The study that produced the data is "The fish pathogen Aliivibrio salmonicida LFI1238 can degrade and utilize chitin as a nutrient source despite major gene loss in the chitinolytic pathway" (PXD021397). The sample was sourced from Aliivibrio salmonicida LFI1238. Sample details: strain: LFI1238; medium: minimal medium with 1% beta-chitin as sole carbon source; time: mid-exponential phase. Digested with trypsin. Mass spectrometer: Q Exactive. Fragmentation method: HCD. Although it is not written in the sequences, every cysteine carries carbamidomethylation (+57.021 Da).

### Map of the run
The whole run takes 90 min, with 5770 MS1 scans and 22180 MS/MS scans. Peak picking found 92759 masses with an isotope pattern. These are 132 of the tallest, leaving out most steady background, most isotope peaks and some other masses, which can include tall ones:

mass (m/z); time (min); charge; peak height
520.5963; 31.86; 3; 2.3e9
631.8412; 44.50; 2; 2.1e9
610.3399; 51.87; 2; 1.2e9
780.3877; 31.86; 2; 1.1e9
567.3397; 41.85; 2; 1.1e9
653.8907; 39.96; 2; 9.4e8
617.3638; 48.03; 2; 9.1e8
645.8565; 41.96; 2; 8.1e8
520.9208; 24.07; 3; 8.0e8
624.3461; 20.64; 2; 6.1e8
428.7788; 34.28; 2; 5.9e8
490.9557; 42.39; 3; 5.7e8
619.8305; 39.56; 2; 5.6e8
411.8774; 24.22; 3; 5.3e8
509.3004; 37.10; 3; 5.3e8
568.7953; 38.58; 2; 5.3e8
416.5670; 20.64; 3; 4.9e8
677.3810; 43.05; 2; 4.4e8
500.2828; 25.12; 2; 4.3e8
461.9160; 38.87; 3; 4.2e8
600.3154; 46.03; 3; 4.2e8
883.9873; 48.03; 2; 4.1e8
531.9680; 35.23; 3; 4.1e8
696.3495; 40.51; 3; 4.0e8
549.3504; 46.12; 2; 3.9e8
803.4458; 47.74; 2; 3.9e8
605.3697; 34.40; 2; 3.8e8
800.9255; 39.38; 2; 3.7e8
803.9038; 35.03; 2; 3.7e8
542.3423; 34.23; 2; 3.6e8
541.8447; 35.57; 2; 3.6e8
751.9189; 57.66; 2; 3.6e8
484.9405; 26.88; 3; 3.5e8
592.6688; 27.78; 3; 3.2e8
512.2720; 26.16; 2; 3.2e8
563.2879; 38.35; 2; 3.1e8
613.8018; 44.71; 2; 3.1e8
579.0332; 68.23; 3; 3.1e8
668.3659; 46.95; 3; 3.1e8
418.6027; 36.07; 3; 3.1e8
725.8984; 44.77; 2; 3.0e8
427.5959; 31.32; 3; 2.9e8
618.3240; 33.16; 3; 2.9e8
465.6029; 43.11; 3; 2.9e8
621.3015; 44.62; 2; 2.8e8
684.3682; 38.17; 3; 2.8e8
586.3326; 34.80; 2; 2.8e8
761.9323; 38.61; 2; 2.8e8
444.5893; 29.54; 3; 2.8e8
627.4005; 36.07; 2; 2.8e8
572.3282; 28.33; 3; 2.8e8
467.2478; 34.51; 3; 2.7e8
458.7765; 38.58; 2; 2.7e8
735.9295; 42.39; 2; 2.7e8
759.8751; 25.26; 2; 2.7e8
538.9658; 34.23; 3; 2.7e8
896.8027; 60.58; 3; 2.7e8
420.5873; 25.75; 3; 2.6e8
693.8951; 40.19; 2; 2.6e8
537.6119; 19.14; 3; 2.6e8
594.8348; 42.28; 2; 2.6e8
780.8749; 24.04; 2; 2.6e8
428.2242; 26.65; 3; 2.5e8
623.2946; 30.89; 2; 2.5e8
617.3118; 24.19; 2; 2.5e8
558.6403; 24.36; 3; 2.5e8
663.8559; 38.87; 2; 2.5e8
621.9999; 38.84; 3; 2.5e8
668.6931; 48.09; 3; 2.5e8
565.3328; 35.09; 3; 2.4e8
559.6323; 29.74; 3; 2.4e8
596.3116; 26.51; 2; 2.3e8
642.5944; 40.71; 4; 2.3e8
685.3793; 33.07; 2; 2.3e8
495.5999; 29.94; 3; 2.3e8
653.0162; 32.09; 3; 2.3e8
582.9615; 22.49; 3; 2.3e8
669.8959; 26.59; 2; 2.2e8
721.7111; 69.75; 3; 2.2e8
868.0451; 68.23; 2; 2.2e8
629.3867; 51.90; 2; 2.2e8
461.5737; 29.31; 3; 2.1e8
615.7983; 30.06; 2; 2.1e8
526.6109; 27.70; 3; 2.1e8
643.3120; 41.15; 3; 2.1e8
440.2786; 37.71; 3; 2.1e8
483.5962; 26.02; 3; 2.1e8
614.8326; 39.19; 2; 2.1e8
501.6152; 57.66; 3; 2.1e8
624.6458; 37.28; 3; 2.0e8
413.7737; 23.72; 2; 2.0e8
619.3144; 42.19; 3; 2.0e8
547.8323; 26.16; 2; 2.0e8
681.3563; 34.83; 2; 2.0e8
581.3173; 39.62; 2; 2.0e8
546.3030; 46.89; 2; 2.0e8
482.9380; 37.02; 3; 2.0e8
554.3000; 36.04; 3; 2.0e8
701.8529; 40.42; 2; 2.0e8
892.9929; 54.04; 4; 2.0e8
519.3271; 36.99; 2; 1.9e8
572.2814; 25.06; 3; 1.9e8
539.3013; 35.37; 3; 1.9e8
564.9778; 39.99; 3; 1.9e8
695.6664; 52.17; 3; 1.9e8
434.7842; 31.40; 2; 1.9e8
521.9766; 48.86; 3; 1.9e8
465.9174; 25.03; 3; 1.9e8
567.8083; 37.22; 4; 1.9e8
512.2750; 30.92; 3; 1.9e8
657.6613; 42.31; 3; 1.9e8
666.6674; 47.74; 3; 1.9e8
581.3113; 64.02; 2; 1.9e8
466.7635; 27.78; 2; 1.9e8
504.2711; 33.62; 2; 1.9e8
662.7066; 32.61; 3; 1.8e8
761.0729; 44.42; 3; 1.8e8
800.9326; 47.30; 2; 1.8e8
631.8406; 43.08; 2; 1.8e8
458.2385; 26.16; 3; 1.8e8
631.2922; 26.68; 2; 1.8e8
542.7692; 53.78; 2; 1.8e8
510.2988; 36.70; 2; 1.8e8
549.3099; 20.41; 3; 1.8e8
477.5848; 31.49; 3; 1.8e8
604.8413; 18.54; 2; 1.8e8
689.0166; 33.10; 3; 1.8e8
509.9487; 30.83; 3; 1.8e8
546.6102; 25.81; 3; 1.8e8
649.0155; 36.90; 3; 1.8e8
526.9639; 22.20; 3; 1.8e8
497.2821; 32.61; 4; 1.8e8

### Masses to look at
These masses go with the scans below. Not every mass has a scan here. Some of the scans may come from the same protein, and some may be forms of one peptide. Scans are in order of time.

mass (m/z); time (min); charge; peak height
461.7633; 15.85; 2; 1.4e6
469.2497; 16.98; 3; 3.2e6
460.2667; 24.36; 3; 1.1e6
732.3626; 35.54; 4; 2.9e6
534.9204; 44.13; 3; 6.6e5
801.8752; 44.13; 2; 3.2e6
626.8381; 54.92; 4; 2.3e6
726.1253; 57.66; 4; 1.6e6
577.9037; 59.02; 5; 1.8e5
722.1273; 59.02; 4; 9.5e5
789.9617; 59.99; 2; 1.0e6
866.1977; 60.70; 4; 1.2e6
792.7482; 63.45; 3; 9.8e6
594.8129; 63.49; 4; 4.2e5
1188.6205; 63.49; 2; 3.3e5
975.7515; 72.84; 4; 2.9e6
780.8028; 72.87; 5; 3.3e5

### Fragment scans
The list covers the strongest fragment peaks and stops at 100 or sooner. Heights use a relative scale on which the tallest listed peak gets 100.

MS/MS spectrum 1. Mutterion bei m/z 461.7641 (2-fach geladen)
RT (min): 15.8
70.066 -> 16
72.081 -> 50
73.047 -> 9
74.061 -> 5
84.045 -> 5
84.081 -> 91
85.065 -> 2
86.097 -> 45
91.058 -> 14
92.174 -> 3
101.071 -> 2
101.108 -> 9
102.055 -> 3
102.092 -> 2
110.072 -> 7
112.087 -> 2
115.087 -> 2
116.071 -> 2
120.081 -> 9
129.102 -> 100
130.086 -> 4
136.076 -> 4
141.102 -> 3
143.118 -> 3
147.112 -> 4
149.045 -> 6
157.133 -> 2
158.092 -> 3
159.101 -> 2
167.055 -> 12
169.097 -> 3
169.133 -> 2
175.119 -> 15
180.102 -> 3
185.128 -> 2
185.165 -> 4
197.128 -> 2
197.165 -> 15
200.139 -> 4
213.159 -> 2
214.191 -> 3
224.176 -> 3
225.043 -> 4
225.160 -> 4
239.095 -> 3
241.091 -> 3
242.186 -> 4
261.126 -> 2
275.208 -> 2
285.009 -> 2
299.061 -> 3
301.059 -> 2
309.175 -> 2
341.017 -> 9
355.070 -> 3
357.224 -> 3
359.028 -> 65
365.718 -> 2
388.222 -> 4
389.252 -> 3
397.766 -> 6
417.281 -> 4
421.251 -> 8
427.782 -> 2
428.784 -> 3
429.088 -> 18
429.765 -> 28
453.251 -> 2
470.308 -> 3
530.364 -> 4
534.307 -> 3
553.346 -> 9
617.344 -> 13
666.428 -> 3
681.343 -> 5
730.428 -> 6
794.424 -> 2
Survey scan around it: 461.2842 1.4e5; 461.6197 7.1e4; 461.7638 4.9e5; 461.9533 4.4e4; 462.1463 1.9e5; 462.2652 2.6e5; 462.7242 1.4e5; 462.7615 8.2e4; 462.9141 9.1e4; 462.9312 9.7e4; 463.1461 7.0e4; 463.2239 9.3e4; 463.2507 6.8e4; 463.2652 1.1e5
Peptide call: KIM[Oxidation]LM[Oxidation]VR, high, 99%
Ions assigned: {"72.081": "imm(V)", "84.081": "imm(K-NH3)", "86.097": "imm(L/I)", "101.108": "a1", "112.087": "imm(R-NH3)", "158.092": "y1-NH3", "175.119": "y1", "214.191": "a2", "224.176": "b2-H2O", "225.160": "b2-NH3", "242.186": "b2", "357.224": "y3-CH4SO", "429.765": "parent-CH4SO²⁺", "453.251": "parent-NH3²⁺", "470.308": "y4-CH4SO", "534.307": "y4", "617.344": "y5-CH4SO", "681.343": "y5", "730.428": "y6-CH4SO", "794.424": "y6"}

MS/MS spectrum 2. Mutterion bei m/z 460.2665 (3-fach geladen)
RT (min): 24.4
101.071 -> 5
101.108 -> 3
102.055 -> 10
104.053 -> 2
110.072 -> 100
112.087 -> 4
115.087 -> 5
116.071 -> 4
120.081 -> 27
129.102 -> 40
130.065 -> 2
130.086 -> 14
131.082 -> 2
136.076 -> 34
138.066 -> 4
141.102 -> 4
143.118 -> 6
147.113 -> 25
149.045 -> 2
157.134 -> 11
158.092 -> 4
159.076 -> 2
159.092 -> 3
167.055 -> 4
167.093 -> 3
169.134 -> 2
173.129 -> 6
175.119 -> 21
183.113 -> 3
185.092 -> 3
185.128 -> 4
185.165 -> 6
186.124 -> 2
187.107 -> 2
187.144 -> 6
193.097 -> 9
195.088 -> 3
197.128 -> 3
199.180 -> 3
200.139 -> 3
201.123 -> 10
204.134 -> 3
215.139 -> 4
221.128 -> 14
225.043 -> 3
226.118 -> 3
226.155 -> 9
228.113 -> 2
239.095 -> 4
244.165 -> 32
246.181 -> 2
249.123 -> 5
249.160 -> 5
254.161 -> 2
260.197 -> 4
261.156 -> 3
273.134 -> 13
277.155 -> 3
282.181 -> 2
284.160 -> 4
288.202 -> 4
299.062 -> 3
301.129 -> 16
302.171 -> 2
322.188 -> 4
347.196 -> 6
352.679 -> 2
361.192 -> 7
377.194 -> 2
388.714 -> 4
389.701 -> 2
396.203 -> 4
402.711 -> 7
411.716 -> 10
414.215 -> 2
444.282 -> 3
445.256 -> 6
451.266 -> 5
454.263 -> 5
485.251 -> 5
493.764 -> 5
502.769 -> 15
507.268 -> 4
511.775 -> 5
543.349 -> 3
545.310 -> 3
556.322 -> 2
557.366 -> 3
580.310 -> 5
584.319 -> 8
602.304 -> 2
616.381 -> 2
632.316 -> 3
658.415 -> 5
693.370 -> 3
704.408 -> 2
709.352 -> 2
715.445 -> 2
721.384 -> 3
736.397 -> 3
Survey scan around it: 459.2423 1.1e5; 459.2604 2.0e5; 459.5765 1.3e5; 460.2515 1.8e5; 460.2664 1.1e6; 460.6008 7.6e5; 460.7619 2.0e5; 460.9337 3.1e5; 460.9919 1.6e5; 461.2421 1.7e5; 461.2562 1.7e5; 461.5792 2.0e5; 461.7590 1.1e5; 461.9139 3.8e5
Peptide call: HYLLGHTISLPK, high, 99%
Ions assigned: {"101.108": "imm(K)", "110.072": "imm(H)", "129.102": "y1-H2O", "130.086": "y1-NH3", "136.076": "imm(Y)", "147.113": "y1", "167.093": "internal GH-CO", "173.129": "internal IS-CO", "183.113": "internal IS-H2O", "187.144": "internal TI-CO", "195.088": "internal GH", "197.128": "internal TI-H2O", "201.123": "internal IS", "215.139": "internal TI", "226.155": "y2-H2O", "244.165": "y2", "249.160": "internal YL-CO", "273.134": "a2", "277.155": "internal YL", "284.160": "internal TIS-H2O", "301.129": "b2", "302.171": "internal TIS", "361.192": "b6²⁺", "396.203": "b3-H2O", "402.711": "b7-H2O²⁺", "411.716": "b7²⁺", "414.215": "b3", "444.282": "y4", "454.263": "parent-H2O³⁺", "502.769": "b9-H2O²⁺", "511.775": "b9²⁺", "556.322": "a5", "557.366": "y5", "584.319": "b5", "658.415": "y6", "721.384": "b6"}

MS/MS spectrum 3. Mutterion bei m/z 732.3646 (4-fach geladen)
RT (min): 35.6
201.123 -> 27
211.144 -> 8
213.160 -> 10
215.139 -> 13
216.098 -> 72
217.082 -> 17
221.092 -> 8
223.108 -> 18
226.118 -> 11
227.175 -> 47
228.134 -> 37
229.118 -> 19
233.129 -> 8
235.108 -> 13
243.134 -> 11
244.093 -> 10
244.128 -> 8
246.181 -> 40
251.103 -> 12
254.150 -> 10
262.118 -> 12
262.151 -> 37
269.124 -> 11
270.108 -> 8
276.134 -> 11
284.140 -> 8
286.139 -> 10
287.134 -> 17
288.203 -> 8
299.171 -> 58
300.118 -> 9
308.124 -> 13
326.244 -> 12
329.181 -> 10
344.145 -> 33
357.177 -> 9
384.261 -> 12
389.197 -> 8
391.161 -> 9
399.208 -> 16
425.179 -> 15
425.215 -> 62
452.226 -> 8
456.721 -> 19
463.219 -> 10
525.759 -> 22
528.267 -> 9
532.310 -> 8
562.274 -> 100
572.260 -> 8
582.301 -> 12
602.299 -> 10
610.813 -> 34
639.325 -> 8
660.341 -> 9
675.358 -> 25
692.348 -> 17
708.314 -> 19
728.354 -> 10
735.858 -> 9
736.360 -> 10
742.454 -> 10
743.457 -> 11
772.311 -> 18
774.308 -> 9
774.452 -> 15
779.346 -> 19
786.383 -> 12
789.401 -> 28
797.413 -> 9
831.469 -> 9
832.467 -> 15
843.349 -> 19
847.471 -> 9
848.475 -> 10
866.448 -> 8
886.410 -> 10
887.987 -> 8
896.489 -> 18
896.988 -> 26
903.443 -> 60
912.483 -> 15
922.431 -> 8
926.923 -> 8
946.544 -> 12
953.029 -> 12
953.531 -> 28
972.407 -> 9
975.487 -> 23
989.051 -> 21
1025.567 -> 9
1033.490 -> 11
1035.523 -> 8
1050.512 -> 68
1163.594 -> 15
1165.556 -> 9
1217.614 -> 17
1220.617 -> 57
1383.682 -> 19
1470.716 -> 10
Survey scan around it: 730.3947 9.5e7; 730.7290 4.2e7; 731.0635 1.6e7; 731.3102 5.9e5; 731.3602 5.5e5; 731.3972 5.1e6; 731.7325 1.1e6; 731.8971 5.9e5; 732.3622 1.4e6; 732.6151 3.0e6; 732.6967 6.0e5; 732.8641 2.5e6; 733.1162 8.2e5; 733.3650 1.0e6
Peptide call: LANLEDKQLNTDTSYGLFNNIHYSR, high, 98%
Ions assigned: {"262.151": "y2", "299.171": "b3", "308.124": "internal SYG", "329.181": "y5-H2O²⁺", "357.177": "internal NLE", "425.215": "y3", "452.226": "y7²⁺", "525.759": "y8²⁺", "562.274": "y4", "582.301": "y9²⁺", "602.299": "y10-NH3²⁺", "610.813": "y10²⁺", "675.358": "y5", "692.348": "y11²⁺", "735.858": "y12²⁺", "736.360": "y12²⁺ M+1", "786.383": "y13²⁺", "789.401": "y6", "886.410": "y7-NH3", "903.443": "y7", "912.483": "b8", "1025.567": "b9", "1033.490": "y8-NH3", "1050.512": "y8", "1163.594": "y9", "1220.617": "y10", "1383.682": "y11", "1470.716": "y12"}

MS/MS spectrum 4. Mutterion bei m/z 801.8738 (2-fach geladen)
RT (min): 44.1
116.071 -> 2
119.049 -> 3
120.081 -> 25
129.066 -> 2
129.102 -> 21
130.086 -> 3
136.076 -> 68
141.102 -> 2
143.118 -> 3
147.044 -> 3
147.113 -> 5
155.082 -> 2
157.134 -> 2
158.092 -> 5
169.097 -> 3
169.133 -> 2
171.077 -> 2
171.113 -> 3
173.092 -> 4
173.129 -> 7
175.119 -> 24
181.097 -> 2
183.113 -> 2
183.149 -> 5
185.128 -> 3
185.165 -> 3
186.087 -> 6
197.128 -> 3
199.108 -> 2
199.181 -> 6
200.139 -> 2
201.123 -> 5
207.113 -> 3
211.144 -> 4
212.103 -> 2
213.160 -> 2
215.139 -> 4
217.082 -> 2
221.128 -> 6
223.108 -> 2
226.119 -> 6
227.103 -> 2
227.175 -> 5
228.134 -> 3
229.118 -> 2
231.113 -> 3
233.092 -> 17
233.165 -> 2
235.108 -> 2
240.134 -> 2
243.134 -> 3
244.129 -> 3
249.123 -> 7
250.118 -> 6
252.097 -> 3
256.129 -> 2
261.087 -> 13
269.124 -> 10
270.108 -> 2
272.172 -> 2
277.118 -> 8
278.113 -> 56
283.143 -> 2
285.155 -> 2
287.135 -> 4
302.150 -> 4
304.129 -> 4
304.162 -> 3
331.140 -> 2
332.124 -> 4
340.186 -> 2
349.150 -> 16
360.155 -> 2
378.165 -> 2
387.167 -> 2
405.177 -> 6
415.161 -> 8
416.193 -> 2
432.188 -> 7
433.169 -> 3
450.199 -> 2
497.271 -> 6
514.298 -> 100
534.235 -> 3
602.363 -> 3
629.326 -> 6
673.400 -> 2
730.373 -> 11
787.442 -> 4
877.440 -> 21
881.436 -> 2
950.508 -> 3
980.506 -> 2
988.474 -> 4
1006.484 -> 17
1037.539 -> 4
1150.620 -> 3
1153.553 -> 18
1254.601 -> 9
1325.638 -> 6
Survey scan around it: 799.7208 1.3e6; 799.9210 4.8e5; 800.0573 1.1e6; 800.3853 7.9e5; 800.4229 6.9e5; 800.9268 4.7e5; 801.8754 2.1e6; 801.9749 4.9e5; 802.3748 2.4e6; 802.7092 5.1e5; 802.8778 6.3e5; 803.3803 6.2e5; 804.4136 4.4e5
Peptide call: YNATFEFTDPLER, high, 99%
Ions assigned: {"120.081": "imm(F)", "136.076": "imm(Y)", "155.082": "internal AT-H2O", "158.092": "y1-NH3", "173.092": "internal AT", "175.119": "y1", "183.149": "internal PL-CO", "186.087": "internal NA", "211.144": "internal PL", "215.139": "internal LE-CO", "217.082": "internal TD", "221.128": "internal TF-CO", "231.113": "internal TF-H2O", "243.134": "internal LE", "249.123": "internal TF", "250.118": "a2", "261.087": "b2-NH3", "277.118": "internal FE", "278.113": "b2", "287.135": "y2-NH3", "304.162": "y2", "331.140": "b3-H2O", "332.124": "b3-NH3", "340.186": "internal PLE", "349.150": "b3", "360.155": "internal TFE-H2O", "378.165": "internal TFE", "432.188": "b4-H2O", "433.169": "b4-NH3", "450.199": "b4", "497.271": "y4-NH3", "514.298": "y4", "629.326": "y5", "730.373": "y6", "877.440": "y7", "988.474": "y8-H2O", "1006.484": "y8", "1153.553": "y9", "1254.601": "y10", "1325.638": "y11"}

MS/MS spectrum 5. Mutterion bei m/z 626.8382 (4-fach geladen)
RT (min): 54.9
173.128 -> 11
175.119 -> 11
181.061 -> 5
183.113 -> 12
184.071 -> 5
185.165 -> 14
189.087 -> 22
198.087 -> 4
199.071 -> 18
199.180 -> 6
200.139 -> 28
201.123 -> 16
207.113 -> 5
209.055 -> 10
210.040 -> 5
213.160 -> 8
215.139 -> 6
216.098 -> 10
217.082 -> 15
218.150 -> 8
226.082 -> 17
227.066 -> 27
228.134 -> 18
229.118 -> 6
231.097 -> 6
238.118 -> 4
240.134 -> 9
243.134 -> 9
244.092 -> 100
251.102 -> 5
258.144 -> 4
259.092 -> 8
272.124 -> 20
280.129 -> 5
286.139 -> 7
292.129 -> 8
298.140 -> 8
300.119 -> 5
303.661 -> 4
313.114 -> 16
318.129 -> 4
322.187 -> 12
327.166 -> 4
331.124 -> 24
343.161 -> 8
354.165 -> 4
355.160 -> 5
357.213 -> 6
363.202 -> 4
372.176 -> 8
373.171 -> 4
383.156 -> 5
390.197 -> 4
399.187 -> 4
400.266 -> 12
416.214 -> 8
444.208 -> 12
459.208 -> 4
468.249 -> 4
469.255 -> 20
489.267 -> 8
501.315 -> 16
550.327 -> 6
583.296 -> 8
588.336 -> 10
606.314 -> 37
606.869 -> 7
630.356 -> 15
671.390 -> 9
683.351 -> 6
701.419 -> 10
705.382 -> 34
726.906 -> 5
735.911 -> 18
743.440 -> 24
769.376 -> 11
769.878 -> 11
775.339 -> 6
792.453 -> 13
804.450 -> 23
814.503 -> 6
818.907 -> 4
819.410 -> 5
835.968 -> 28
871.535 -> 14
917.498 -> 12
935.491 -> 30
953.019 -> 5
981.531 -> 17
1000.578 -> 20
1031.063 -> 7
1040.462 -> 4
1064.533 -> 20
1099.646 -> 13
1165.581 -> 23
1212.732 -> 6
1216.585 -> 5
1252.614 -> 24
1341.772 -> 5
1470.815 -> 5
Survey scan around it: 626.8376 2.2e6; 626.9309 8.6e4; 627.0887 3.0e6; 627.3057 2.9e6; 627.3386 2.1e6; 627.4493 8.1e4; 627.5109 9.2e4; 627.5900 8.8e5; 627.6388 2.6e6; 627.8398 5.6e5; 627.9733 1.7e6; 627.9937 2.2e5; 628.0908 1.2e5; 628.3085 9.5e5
Peptide call: DTNIVGAYSLEELVEKLETPRK, high, 99%
Ions assigned: {"189.087": "a2", "199.071": "b2-H2O", "217.082": "b2", "228.134": "internal VGA", "292.129": "internal GAY", "313.114": "b3-H2O", "331.124": "b3", "354.165": "internal LEE-H2O", "357.213": "internal VEK", "372.176": "internal LEE", "400.266": "y3", "416.214": "a4", "444.208": "b4", "459.208": "internal SLEE", "501.315": "y4", "550.327": "y9²⁺", "606.869": "y10²⁺", "630.356": "y5", "671.390": "y11²⁺", "726.906": "y12-H2O²⁺", "735.911": "y12²⁺", "743.440": "y6", "792.453": "y13²⁺", "835.968": "y14²⁺", "871.535": "y7", "917.498": "y15²⁺", "953.019": "y16²⁺", "981.531": "y17²⁺", "1000.578": "y8", "1031.063": "y18²⁺", "1099.646": "y9", "1212.732": "y10", "1341.772": "y11", "1470.815": "y12"}
Probable co-eluting peptide: DQVGDLSTEMVVHFFR [z=3] - y1 175.119, b2 244.092, y2 322.187, b3 343.161, y3 469.255, y4 606.314, y5 705.382, y6 804.450, y7 935.491, y8 1064.533, y9 1165.581, y10 1252.614

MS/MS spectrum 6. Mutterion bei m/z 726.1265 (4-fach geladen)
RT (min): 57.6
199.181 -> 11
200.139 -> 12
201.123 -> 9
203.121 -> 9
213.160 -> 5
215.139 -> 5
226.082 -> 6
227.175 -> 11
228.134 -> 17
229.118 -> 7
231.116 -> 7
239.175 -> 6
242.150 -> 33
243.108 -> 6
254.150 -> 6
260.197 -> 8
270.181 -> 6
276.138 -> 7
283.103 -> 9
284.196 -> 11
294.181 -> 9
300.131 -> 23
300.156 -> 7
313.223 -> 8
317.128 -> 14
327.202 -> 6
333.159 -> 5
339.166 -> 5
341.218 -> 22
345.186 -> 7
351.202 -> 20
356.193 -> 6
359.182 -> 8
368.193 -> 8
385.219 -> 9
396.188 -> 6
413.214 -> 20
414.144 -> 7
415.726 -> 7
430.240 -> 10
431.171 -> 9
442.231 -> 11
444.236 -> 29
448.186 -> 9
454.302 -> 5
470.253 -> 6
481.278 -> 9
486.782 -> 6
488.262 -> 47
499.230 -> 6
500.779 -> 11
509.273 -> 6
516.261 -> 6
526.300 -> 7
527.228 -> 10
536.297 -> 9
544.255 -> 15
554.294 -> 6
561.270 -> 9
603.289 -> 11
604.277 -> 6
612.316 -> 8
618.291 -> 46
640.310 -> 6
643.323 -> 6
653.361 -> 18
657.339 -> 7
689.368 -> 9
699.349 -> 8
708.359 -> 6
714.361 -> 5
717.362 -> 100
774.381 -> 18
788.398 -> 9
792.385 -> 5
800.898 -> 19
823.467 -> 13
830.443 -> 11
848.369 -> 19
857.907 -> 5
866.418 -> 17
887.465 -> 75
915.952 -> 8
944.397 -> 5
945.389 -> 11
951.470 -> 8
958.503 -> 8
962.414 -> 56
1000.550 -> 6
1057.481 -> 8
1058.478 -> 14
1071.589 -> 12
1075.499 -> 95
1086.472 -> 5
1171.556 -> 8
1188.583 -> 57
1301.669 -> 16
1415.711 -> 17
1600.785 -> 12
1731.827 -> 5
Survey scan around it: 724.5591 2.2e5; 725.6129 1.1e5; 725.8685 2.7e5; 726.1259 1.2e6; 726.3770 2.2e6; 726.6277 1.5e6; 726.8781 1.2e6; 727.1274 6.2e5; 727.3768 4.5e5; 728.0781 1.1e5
Peptide call: M[Oxidation]KGDIGVIGLAVMGQNLILNMNDHGFK, high, 99%
Ions assigned: {"199.181": "internal LI-CO", "200.139": "internal NL-CO", "201.123": "internal DI-CO", "203.121": "internal VM-CO", "213.160": "internal VI", "227.175": "internal LI", "228.134": "internal NL", "229.118": "internal DI", "231.116": "internal VM", "242.150": "internal GLA", "243.108": "internal QN", "270.181": "internal IGV", "276.138": "b2", "284.196": "internal IGL", "294.181": "y2", "300.131": "internal GQN", "317.128": "internal MGQ", "327.202": "internal GVIG", "333.159": "b3", "341.218": "internal NLI", "351.202": "y3", "356.193": "internal QNL", "359.182": "b7²⁺", "413.214": "internal GQNL", "415.726": "b8²⁺", "431.171": "internal MGQN", "444.236": "b9²⁺", "448.186": "b4", "454.302": "internal NLIL", "470.253": "y4-H2O", "488.262": "y4", "500.779": "b10²⁺", "536.297": "b11²⁺", "554.294": "b6-CH4SO", "561.270": "b5", "603.289": "y5", "618.291": "b6", "653.361": "b7-CH4SO", "657.339": "y25⁴⁺", "689.368": "a7", "699.349": "b7-H2O", "708.359": "y12²⁺", "717.362": "b7", "823.467": "b9-CH4SO", "830.443": "b8", "848.369": "y7", "857.907": "y15-NH3²⁺", "866.418": "y15²⁺", "887.465": "b9", "915.952": "y16²⁺", "944.397": "y8-H2O", "945.389": "y8-NH3", "951.470": "y17²⁺", "962.414": "y8", "1000.550": "b10", "1057.481": "y9-H2O", "1058.478": "y9-NH3", "1071.589": "b11", "1075.499": "y9", "1171.556": "y10-NH3", "1188.583": "y10", "1301.669": "y11", "1415.711": "y12", "1600.785": "y14", "1731.827": "y15"}

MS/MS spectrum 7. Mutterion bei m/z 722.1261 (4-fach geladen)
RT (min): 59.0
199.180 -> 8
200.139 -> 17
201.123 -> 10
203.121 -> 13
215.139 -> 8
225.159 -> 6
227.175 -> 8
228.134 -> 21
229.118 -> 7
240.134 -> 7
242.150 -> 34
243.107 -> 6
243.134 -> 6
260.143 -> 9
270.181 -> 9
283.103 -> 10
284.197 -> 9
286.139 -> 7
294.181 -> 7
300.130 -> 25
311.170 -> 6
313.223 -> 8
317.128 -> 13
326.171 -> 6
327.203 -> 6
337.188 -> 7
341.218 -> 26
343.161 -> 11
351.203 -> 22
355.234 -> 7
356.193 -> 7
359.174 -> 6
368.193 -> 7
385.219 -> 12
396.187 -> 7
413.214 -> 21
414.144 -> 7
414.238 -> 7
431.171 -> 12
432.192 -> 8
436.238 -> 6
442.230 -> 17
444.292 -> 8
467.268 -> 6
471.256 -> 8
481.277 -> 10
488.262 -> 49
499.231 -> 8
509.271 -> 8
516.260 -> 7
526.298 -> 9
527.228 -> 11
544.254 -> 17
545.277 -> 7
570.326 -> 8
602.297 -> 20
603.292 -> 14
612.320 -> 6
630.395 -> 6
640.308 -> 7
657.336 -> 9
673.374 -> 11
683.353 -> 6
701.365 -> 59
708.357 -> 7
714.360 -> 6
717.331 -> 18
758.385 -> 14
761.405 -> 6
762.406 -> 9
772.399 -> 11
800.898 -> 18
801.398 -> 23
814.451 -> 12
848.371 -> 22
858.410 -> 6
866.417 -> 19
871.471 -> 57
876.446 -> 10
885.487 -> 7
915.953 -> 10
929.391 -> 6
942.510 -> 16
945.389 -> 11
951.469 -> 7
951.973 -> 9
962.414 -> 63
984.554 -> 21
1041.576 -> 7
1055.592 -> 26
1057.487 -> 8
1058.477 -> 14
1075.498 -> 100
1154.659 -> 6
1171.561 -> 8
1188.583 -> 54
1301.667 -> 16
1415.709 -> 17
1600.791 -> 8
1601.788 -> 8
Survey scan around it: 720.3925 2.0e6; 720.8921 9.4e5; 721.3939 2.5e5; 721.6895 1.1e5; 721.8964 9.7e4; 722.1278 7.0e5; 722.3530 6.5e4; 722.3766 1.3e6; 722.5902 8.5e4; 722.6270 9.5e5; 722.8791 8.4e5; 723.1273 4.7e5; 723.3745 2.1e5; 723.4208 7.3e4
Against scan 6, this peptide measures about 16.00 Da lighter. Shared peaks include scan 6's y10, y11, y12, y12²⁺, y14, y15²⁺, y16²⁺ and y17²⁺. Moved by the same mass: that scan's b2 to 260.143, b4 to 432.192, b5 to 545.277, b6 to 602.297, b7 to 701.365.
Peptide call: MKGDIGVIGLAVMGQNLILNMNDHGFK, high, 99%
Ions assigned: {"199.180": "internal LI-CO", "200.139": "internal NL-CO", "201.123": "internal DI-CO", "227.175": "internal LI", "228.134": "internal NL", "229.118": "internal DI", "242.150": "internal GLA", "243.107": "internal QN", "260.143": "b2", "270.181": "internal IGV", "284.197": "internal IGL", "286.139": "internal GDI", "294.181": "y2", "300.130": "internal GQN", "317.128": "internal MGQ", "327.203": "internal GVIG", "341.218": "internal NLI", "343.161": "internal GDIG", "351.203": "y3", "355.234": "internal IGLA", "356.193": "internal QNL", "359.174": "internal LNM", "413.214": "internal GQNL", "431.171": "internal MGQN", "432.192": "b4", "436.238": "b9²⁺", "488.262": "y4", "545.277": "b5", "602.297": "b6", "603.292": "y5", "673.374": "a7", "683.353": "b7-H2O", "701.365": "b7", "708.357": "y12²⁺", "717.331": "y6", "800.898": "y14²⁺", "801.398": "y14²⁺ M+1", "814.451": "b8", "848.371": "y7", "866.417": "y15²⁺", "871.471": "b9", "915.953": "y16²⁺", "945.389": "y8-NH3", "951.469": "y17²⁺", "951.973": "y17²⁺ M+1", "962.414": "y8", "984.554": "b10", "1055.592": "b11", "1057.487": "y9-H2O", "1058.477": "y9-NH3", "1075.498": "y9", "1154.659": "b12", "1171.561": "y10-NH3", "1188.583": "y10", "1301.667": "y11", "1415.709": "y12", "1600.791": "y14", "1601.788": "y14 M+1"}

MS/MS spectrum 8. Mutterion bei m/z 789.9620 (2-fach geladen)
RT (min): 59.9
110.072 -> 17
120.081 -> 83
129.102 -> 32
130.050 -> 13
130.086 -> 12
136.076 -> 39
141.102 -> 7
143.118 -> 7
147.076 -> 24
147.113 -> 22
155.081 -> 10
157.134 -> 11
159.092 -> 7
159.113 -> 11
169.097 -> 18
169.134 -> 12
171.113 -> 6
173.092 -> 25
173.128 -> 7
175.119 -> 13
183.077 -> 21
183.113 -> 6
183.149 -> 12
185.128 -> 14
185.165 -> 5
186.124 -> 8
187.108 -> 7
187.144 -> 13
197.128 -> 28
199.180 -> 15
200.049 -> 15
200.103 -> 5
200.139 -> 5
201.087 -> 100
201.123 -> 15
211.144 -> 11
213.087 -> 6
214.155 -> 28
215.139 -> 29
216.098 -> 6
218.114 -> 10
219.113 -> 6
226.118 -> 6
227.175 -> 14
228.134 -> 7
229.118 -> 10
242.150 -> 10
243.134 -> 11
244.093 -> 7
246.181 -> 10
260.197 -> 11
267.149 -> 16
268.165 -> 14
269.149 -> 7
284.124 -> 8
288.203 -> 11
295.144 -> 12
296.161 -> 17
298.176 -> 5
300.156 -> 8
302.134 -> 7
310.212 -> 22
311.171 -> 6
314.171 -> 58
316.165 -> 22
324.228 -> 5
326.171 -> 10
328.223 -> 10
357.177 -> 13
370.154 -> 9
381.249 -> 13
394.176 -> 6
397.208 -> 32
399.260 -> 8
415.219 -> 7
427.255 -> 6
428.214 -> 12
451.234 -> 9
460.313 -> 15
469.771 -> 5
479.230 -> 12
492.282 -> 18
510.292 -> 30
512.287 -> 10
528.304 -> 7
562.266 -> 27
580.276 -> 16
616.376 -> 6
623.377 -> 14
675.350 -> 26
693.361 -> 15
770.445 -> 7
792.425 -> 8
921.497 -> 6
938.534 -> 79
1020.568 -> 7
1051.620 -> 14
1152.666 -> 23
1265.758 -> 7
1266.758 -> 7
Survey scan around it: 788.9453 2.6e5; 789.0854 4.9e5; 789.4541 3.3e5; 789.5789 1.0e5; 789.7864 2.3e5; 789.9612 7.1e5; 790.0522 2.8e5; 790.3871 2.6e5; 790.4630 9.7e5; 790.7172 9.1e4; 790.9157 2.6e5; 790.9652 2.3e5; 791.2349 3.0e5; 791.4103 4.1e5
Peptide call: EALLTLPAFYTIVK, high, 99%
Ions assigned: {"120.081": "imm(F)", "129.102": "y1-H2O", "130.086": "y1-NH3", "136.076": "imm(Y)", "147.113": "y1", "173.092": "a2", "183.077": "b2-H2O", "201.087": "b2", "246.181": "y2", "296.161": "b3-H2O", "310.212": "internal LLT-H2O", "314.171": "b3", "316.165": "internal PAF", "328.223": "internal LLT", "399.260": "a4", "427.255": "b4", "460.313": "y4", "469.771": "y8²⁺", "479.230": "internal PAFY", "510.292": "b5-H2O", "528.304": "b5", "580.276": "internal PAFYT", "623.377": "y5", "693.361": "internal PAFYTI", "770.445": "y6", "938.534": "y8", "1051.620": "y9", "1152.666": "y10", "1265.758": "y11", "1266.758": "y11 M+1"}

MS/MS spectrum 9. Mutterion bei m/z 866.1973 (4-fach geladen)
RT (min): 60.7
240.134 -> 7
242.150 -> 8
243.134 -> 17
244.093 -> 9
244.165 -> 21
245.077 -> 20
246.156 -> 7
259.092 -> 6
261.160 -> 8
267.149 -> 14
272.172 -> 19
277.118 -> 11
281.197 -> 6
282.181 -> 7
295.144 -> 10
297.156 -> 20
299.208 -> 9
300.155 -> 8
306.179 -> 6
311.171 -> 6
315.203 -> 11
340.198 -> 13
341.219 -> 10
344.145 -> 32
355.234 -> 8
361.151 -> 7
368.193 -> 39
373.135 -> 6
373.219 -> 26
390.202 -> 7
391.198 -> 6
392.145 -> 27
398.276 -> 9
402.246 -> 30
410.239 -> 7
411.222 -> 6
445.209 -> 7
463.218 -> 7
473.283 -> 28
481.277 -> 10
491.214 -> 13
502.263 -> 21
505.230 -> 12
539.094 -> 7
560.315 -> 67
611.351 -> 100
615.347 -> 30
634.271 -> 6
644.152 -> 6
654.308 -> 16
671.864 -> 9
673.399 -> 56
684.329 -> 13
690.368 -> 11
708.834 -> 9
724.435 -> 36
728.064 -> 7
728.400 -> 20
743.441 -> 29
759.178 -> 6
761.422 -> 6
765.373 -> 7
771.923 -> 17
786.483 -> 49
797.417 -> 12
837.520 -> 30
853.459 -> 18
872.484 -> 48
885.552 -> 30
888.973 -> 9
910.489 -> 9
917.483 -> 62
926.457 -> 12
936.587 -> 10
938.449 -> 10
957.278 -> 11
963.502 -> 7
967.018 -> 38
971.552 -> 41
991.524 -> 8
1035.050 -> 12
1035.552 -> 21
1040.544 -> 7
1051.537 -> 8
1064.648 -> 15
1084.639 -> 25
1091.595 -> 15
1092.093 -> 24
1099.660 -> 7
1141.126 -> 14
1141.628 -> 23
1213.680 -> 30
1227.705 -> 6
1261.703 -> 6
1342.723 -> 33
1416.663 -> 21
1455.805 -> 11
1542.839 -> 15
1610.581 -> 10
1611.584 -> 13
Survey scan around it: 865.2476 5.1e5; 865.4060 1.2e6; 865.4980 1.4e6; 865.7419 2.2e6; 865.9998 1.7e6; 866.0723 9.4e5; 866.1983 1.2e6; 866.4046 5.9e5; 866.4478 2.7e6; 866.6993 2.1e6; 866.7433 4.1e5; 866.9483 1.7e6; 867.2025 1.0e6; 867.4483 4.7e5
Peptide call: VDEFLEGPAKDTNIVGAYSLEELVEKLETPR, high, 99%
Ions assigned: {"272.172": "y2", "300.155": "internal LEG", "341.219": "internal IVGA", "344.145": "b3", "373.219": "y3", "390.202": "internal EFL", "391.198": "internal VGAY", "392.145": "internal DEF", "463.218": "a4", "491.214": "b4", "502.263": "y4", "505.230": "internal DEFL", "615.347": "y5", "671.864": "y11²⁺", "708.834": "b13²⁺", "728.400": "y12²⁺", "743.441": "y6", "765.373": "b14²⁺", "771.923": "y13²⁺", "853.459": "y14²⁺", "872.484": "y7", "888.973": "y15²⁺", "910.489": "y25³⁺", "917.483": "y16²⁺", "967.018": "y17²⁺", "971.552": "y8", "1084.639": "y9", "1213.680": "y10", "1342.723": "y11", "1416.663": "b13", "1455.805": "y12", "1542.839": "y13"}
Probable co-eluting peptide: AKVVYSTVDAIEKHVLEADLVIGAVLIPGAAAPK [z=4] - y2 244.165, b3 299.208, y3 315.203, b4 398.276, y7 611.351, y8 724.435, y9 837.520, y10 936.587, y12 1064.648

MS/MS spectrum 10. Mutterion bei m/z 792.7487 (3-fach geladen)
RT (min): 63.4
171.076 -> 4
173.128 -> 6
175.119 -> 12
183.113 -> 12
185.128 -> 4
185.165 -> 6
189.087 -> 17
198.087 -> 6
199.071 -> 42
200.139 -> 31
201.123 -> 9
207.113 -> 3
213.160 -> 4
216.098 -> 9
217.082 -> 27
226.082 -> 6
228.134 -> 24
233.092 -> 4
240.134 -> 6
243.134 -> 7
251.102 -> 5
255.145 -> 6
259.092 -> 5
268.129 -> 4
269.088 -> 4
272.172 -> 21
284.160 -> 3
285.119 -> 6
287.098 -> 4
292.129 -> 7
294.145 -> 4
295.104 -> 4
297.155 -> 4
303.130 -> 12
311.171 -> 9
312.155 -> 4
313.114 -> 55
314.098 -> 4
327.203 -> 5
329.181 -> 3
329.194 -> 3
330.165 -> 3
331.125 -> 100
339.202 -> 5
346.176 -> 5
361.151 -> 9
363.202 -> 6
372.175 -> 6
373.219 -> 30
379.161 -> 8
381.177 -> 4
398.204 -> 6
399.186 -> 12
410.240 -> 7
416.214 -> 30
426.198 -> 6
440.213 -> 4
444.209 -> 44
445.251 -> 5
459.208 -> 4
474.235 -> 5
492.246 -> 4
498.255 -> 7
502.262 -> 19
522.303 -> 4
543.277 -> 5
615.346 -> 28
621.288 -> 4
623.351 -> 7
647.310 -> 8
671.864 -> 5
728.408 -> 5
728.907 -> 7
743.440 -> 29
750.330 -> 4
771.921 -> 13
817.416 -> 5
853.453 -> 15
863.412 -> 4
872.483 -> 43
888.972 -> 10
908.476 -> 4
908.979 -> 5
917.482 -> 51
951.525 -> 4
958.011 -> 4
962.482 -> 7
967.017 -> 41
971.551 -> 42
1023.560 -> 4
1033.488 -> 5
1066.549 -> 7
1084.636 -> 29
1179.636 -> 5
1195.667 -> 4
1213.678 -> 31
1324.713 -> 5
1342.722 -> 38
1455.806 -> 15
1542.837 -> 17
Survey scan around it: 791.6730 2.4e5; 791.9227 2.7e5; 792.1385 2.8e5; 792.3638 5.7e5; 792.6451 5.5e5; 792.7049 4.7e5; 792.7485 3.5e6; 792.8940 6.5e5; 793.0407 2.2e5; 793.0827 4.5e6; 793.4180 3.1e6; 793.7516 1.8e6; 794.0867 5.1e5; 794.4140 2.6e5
Compared with scan 5, this peptide measures about 128.10 Da lighter. The peaks in common include scan 5's b2, b3 and b4. Moved by the same mass: scan 5's y3 to 272.172 (y2 here), y4 to 373.219 (y3 here), y5 to 502.262 (y4 here), y6 to 615.346 (y5 here), y7 to 743.440 (y6 here).
Peptide call: DTNIVGAYSLEELVEKLETPR, high, 99%
Ions assigned: {"173.128": "internal SL-CO", "175.119": "y1", "183.113": "internal SL-H2O", "185.165": "internal IV-CO", "189.087": "a2", "198.087": "internal TN-H2O", "199.071": "b2-H2O", "200.139": "internal NI-CO", "201.123": "internal SL", "213.160": "internal IV", "216.098": "internal TN", "217.082": "b2", "228.134": "internal NI", "233.092": "internal YS-H2O", "243.134": "internal LE", "251.102": "internal YS", "255.145": "y2-NH3", "259.092": "internal EE", "272.172": "y2", "292.129": "internal GAY", "303.130": "a3", "311.171": "internal TNI-H2O", "312.155": "internal SLE-H2O", "313.114": "b3-H2O", "314.098": "b3-NH3", "327.203": "internal NIV", "329.181": "internal TNI", "330.165": "internal SLE", "331.125": "b3", "372.175": "internal LEE", "373.219": "y3", "379.161": "internal GAYS", "416.214": "a4", "426.198": "b4-H2O", "444.209": "b4", "459.208": "internal SLEE", "502.262": "y4", "543.277": "b5", "615.346": "y5", "671.864": "y11²⁺", "728.408": "y12²⁺", "728.907": "y12²⁺ M+1", "743.440": "y6", "771.921": "y13²⁺", "853.453": "y14²⁺", "872.483": "y7", "888.972": "y15²⁺", "908.476": "y16-H2O²⁺", "908.979": "y16-H2O²⁺ M+1", "917.482": "y16²⁺", "958.011": "y17-H2O²⁺", "967.017": "y17²⁺", "971.551": "y8", "1023.560": "y18²⁺", "1084.636": "y9", "1195.667": "y10-H2O", "1213.678": "y10", "1324.713": "y11-H2O", "1342.722": "y11", "1455.806": "y12", "1542.837": "y13"}

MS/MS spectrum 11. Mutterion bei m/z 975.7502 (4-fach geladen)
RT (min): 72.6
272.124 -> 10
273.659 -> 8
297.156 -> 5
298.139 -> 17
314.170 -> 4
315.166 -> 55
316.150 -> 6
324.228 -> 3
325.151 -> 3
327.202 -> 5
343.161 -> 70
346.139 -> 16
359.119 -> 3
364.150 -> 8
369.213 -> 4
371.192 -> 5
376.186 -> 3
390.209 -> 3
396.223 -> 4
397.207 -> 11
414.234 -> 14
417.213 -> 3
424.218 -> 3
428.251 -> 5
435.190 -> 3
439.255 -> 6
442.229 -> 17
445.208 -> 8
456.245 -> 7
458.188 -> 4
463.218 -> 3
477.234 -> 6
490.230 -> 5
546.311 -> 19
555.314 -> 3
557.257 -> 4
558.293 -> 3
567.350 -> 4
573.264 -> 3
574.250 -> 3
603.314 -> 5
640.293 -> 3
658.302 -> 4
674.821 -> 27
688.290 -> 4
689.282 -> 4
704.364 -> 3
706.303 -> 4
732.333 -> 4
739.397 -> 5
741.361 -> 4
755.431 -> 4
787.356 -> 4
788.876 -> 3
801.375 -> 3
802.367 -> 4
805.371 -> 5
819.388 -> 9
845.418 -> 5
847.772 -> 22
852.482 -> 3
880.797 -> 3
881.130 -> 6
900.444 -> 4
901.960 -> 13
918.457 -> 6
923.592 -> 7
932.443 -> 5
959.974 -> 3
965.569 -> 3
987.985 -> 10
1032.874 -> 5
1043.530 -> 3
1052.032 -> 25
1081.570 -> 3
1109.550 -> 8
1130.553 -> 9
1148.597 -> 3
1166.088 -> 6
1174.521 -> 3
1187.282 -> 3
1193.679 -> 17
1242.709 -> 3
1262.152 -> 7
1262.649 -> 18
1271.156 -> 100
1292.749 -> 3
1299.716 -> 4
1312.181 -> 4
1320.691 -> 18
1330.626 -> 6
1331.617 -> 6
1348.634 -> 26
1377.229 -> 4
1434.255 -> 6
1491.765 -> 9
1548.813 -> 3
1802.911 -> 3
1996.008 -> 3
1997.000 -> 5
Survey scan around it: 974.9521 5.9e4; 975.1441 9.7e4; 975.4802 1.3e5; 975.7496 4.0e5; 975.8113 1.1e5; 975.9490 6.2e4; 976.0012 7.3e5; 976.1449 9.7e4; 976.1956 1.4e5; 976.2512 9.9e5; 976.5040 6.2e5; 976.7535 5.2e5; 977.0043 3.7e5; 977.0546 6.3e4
Peptide call: AGDVVDTFIDNLVPLLDKGDIIIDGGNTNFPDTNRR, high, 99%
Ions assigned: {"272.124": "internal GDV", "273.659": "y4²⁺", "298.139": "internal VDT-H2O", "314.170": "internal DVV", "315.166": "a4", "316.150": "internal VDT", "324.228": "internal PLL", "325.151": "b4-H2O", "327.202": "internal NLV", "343.161": "b4", "346.139": "internal DTF-H2O", "364.150": "internal DTF", "371.192": "internal GDVV", "376.186": "internal FID", "414.234": "a5", "424.218": "b5-H2O", "439.255": "internal PLLD", "442.229": "b5", "456.245": "internal IDNL", "463.218": "internal VDTF", "477.234": "internal DTFI", "490.230": "internal FIDN", "546.311": "y4", "557.257": "b6", "567.350": "internal PLLDK", "640.293": "b7-H2O", "658.302": "b7", "674.821": "y12²⁺", "732.333": "y13²⁺", "741.361": "y6-NH3", "787.356": "b8-H2O", "788.876": "y14²⁺", "805.371": "b8", "845.418": "y15²⁺", "847.772": "y23³⁺", "880.797": "y24³⁺", "881.130": "y24³⁺ M+1", "900.444": "b9-H2O", "901.960": "y16²⁺", "918.457": "b9", "987.985": "y18²⁺", "1052.032": "y19²⁺", "1081.570": "y29³⁺", "1109.550": "y20²⁺", "1166.088": "y21²⁺", "1262.152": "y23-H2O²⁺", "1262.649": "y23-NH3²⁺", "1271.156": "y23²⁺", "1312.181": "y24-NH3²⁺", "1320.691": "y24²⁺", "1330.626": "y12-H2O", "1331.617": "y12-NH3", "1348.634": "y12", "1377.229": "y25²⁺", "1434.255": "y26²⁺", "1491.765": "y27²⁺", "1802.911": "y16"}

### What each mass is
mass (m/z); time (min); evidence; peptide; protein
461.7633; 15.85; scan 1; KIM[Oxidation]LM[Oxidation]VR; gnd
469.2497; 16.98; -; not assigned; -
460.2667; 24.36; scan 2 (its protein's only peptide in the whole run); HYLLGHTISLPK; Glycosyl tranferase (B6EPF4) (rests on one peptide)
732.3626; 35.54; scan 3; LANLEDKQLNTDTSYGLFNNIHYSR; Outer membrane protein (B6EJP2)
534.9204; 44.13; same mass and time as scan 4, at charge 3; YNATFEFTDPLER; Outer membrane protein (B6EJP2)
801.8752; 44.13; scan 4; YNATFEFTDPLER; Outer membrane protein (B6EJP2)
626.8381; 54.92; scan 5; DTNIVGAYSLEELVEKLETPRK; gnd
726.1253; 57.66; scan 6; M[Oxidation]KGDIGVIGLAVMGQNLILNMNDHGFK; gnd
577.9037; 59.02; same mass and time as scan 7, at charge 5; MKGDIGVIGLAVMGQNLILNMNDHGFK; gnd
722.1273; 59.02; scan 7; MKGDIGVIGLAVMGQNLILNMNDHGFK; gnd
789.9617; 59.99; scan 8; EALLTLPAFYTIVK; Outer membrane protein (B6EJP2)
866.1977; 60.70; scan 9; VDEFLEGPAKDTNIVGAYSLEELVEKLETPR; gnd
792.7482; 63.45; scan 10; DTNIVGAYSLEELVEKLETPR; gnd
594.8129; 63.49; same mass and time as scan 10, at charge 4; DTNIVGAYSLEELVEKLETPR; gnd
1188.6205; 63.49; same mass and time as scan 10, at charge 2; DTNIVGAYSLEELVEKLETPR; gnd
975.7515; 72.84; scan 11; AGDVVDTFIDNLVPLLDKGDIIIDGGNTNFPDTNRR; gnd
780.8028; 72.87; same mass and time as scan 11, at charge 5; AGDVVDTFIDNLVPLLDKGDIIIDGGNTNFPDTNRR; gnd

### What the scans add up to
- Scans 1, 5, 6, 7, 9, 10 and 11: 6 peptides of 6-phosphogluconate dehydrogenase, decarboxylating (gnd, B6ERV5). These scans cover residues 1-27 and 38-111 of its 482 residues.
- Scans 3, 4 and 8: 3 peptides of Outer membrane protein (VSAL_I1222, B6EJP2). These scans cover residues 461-474, 567-591 and 614-626 of its 918 residues.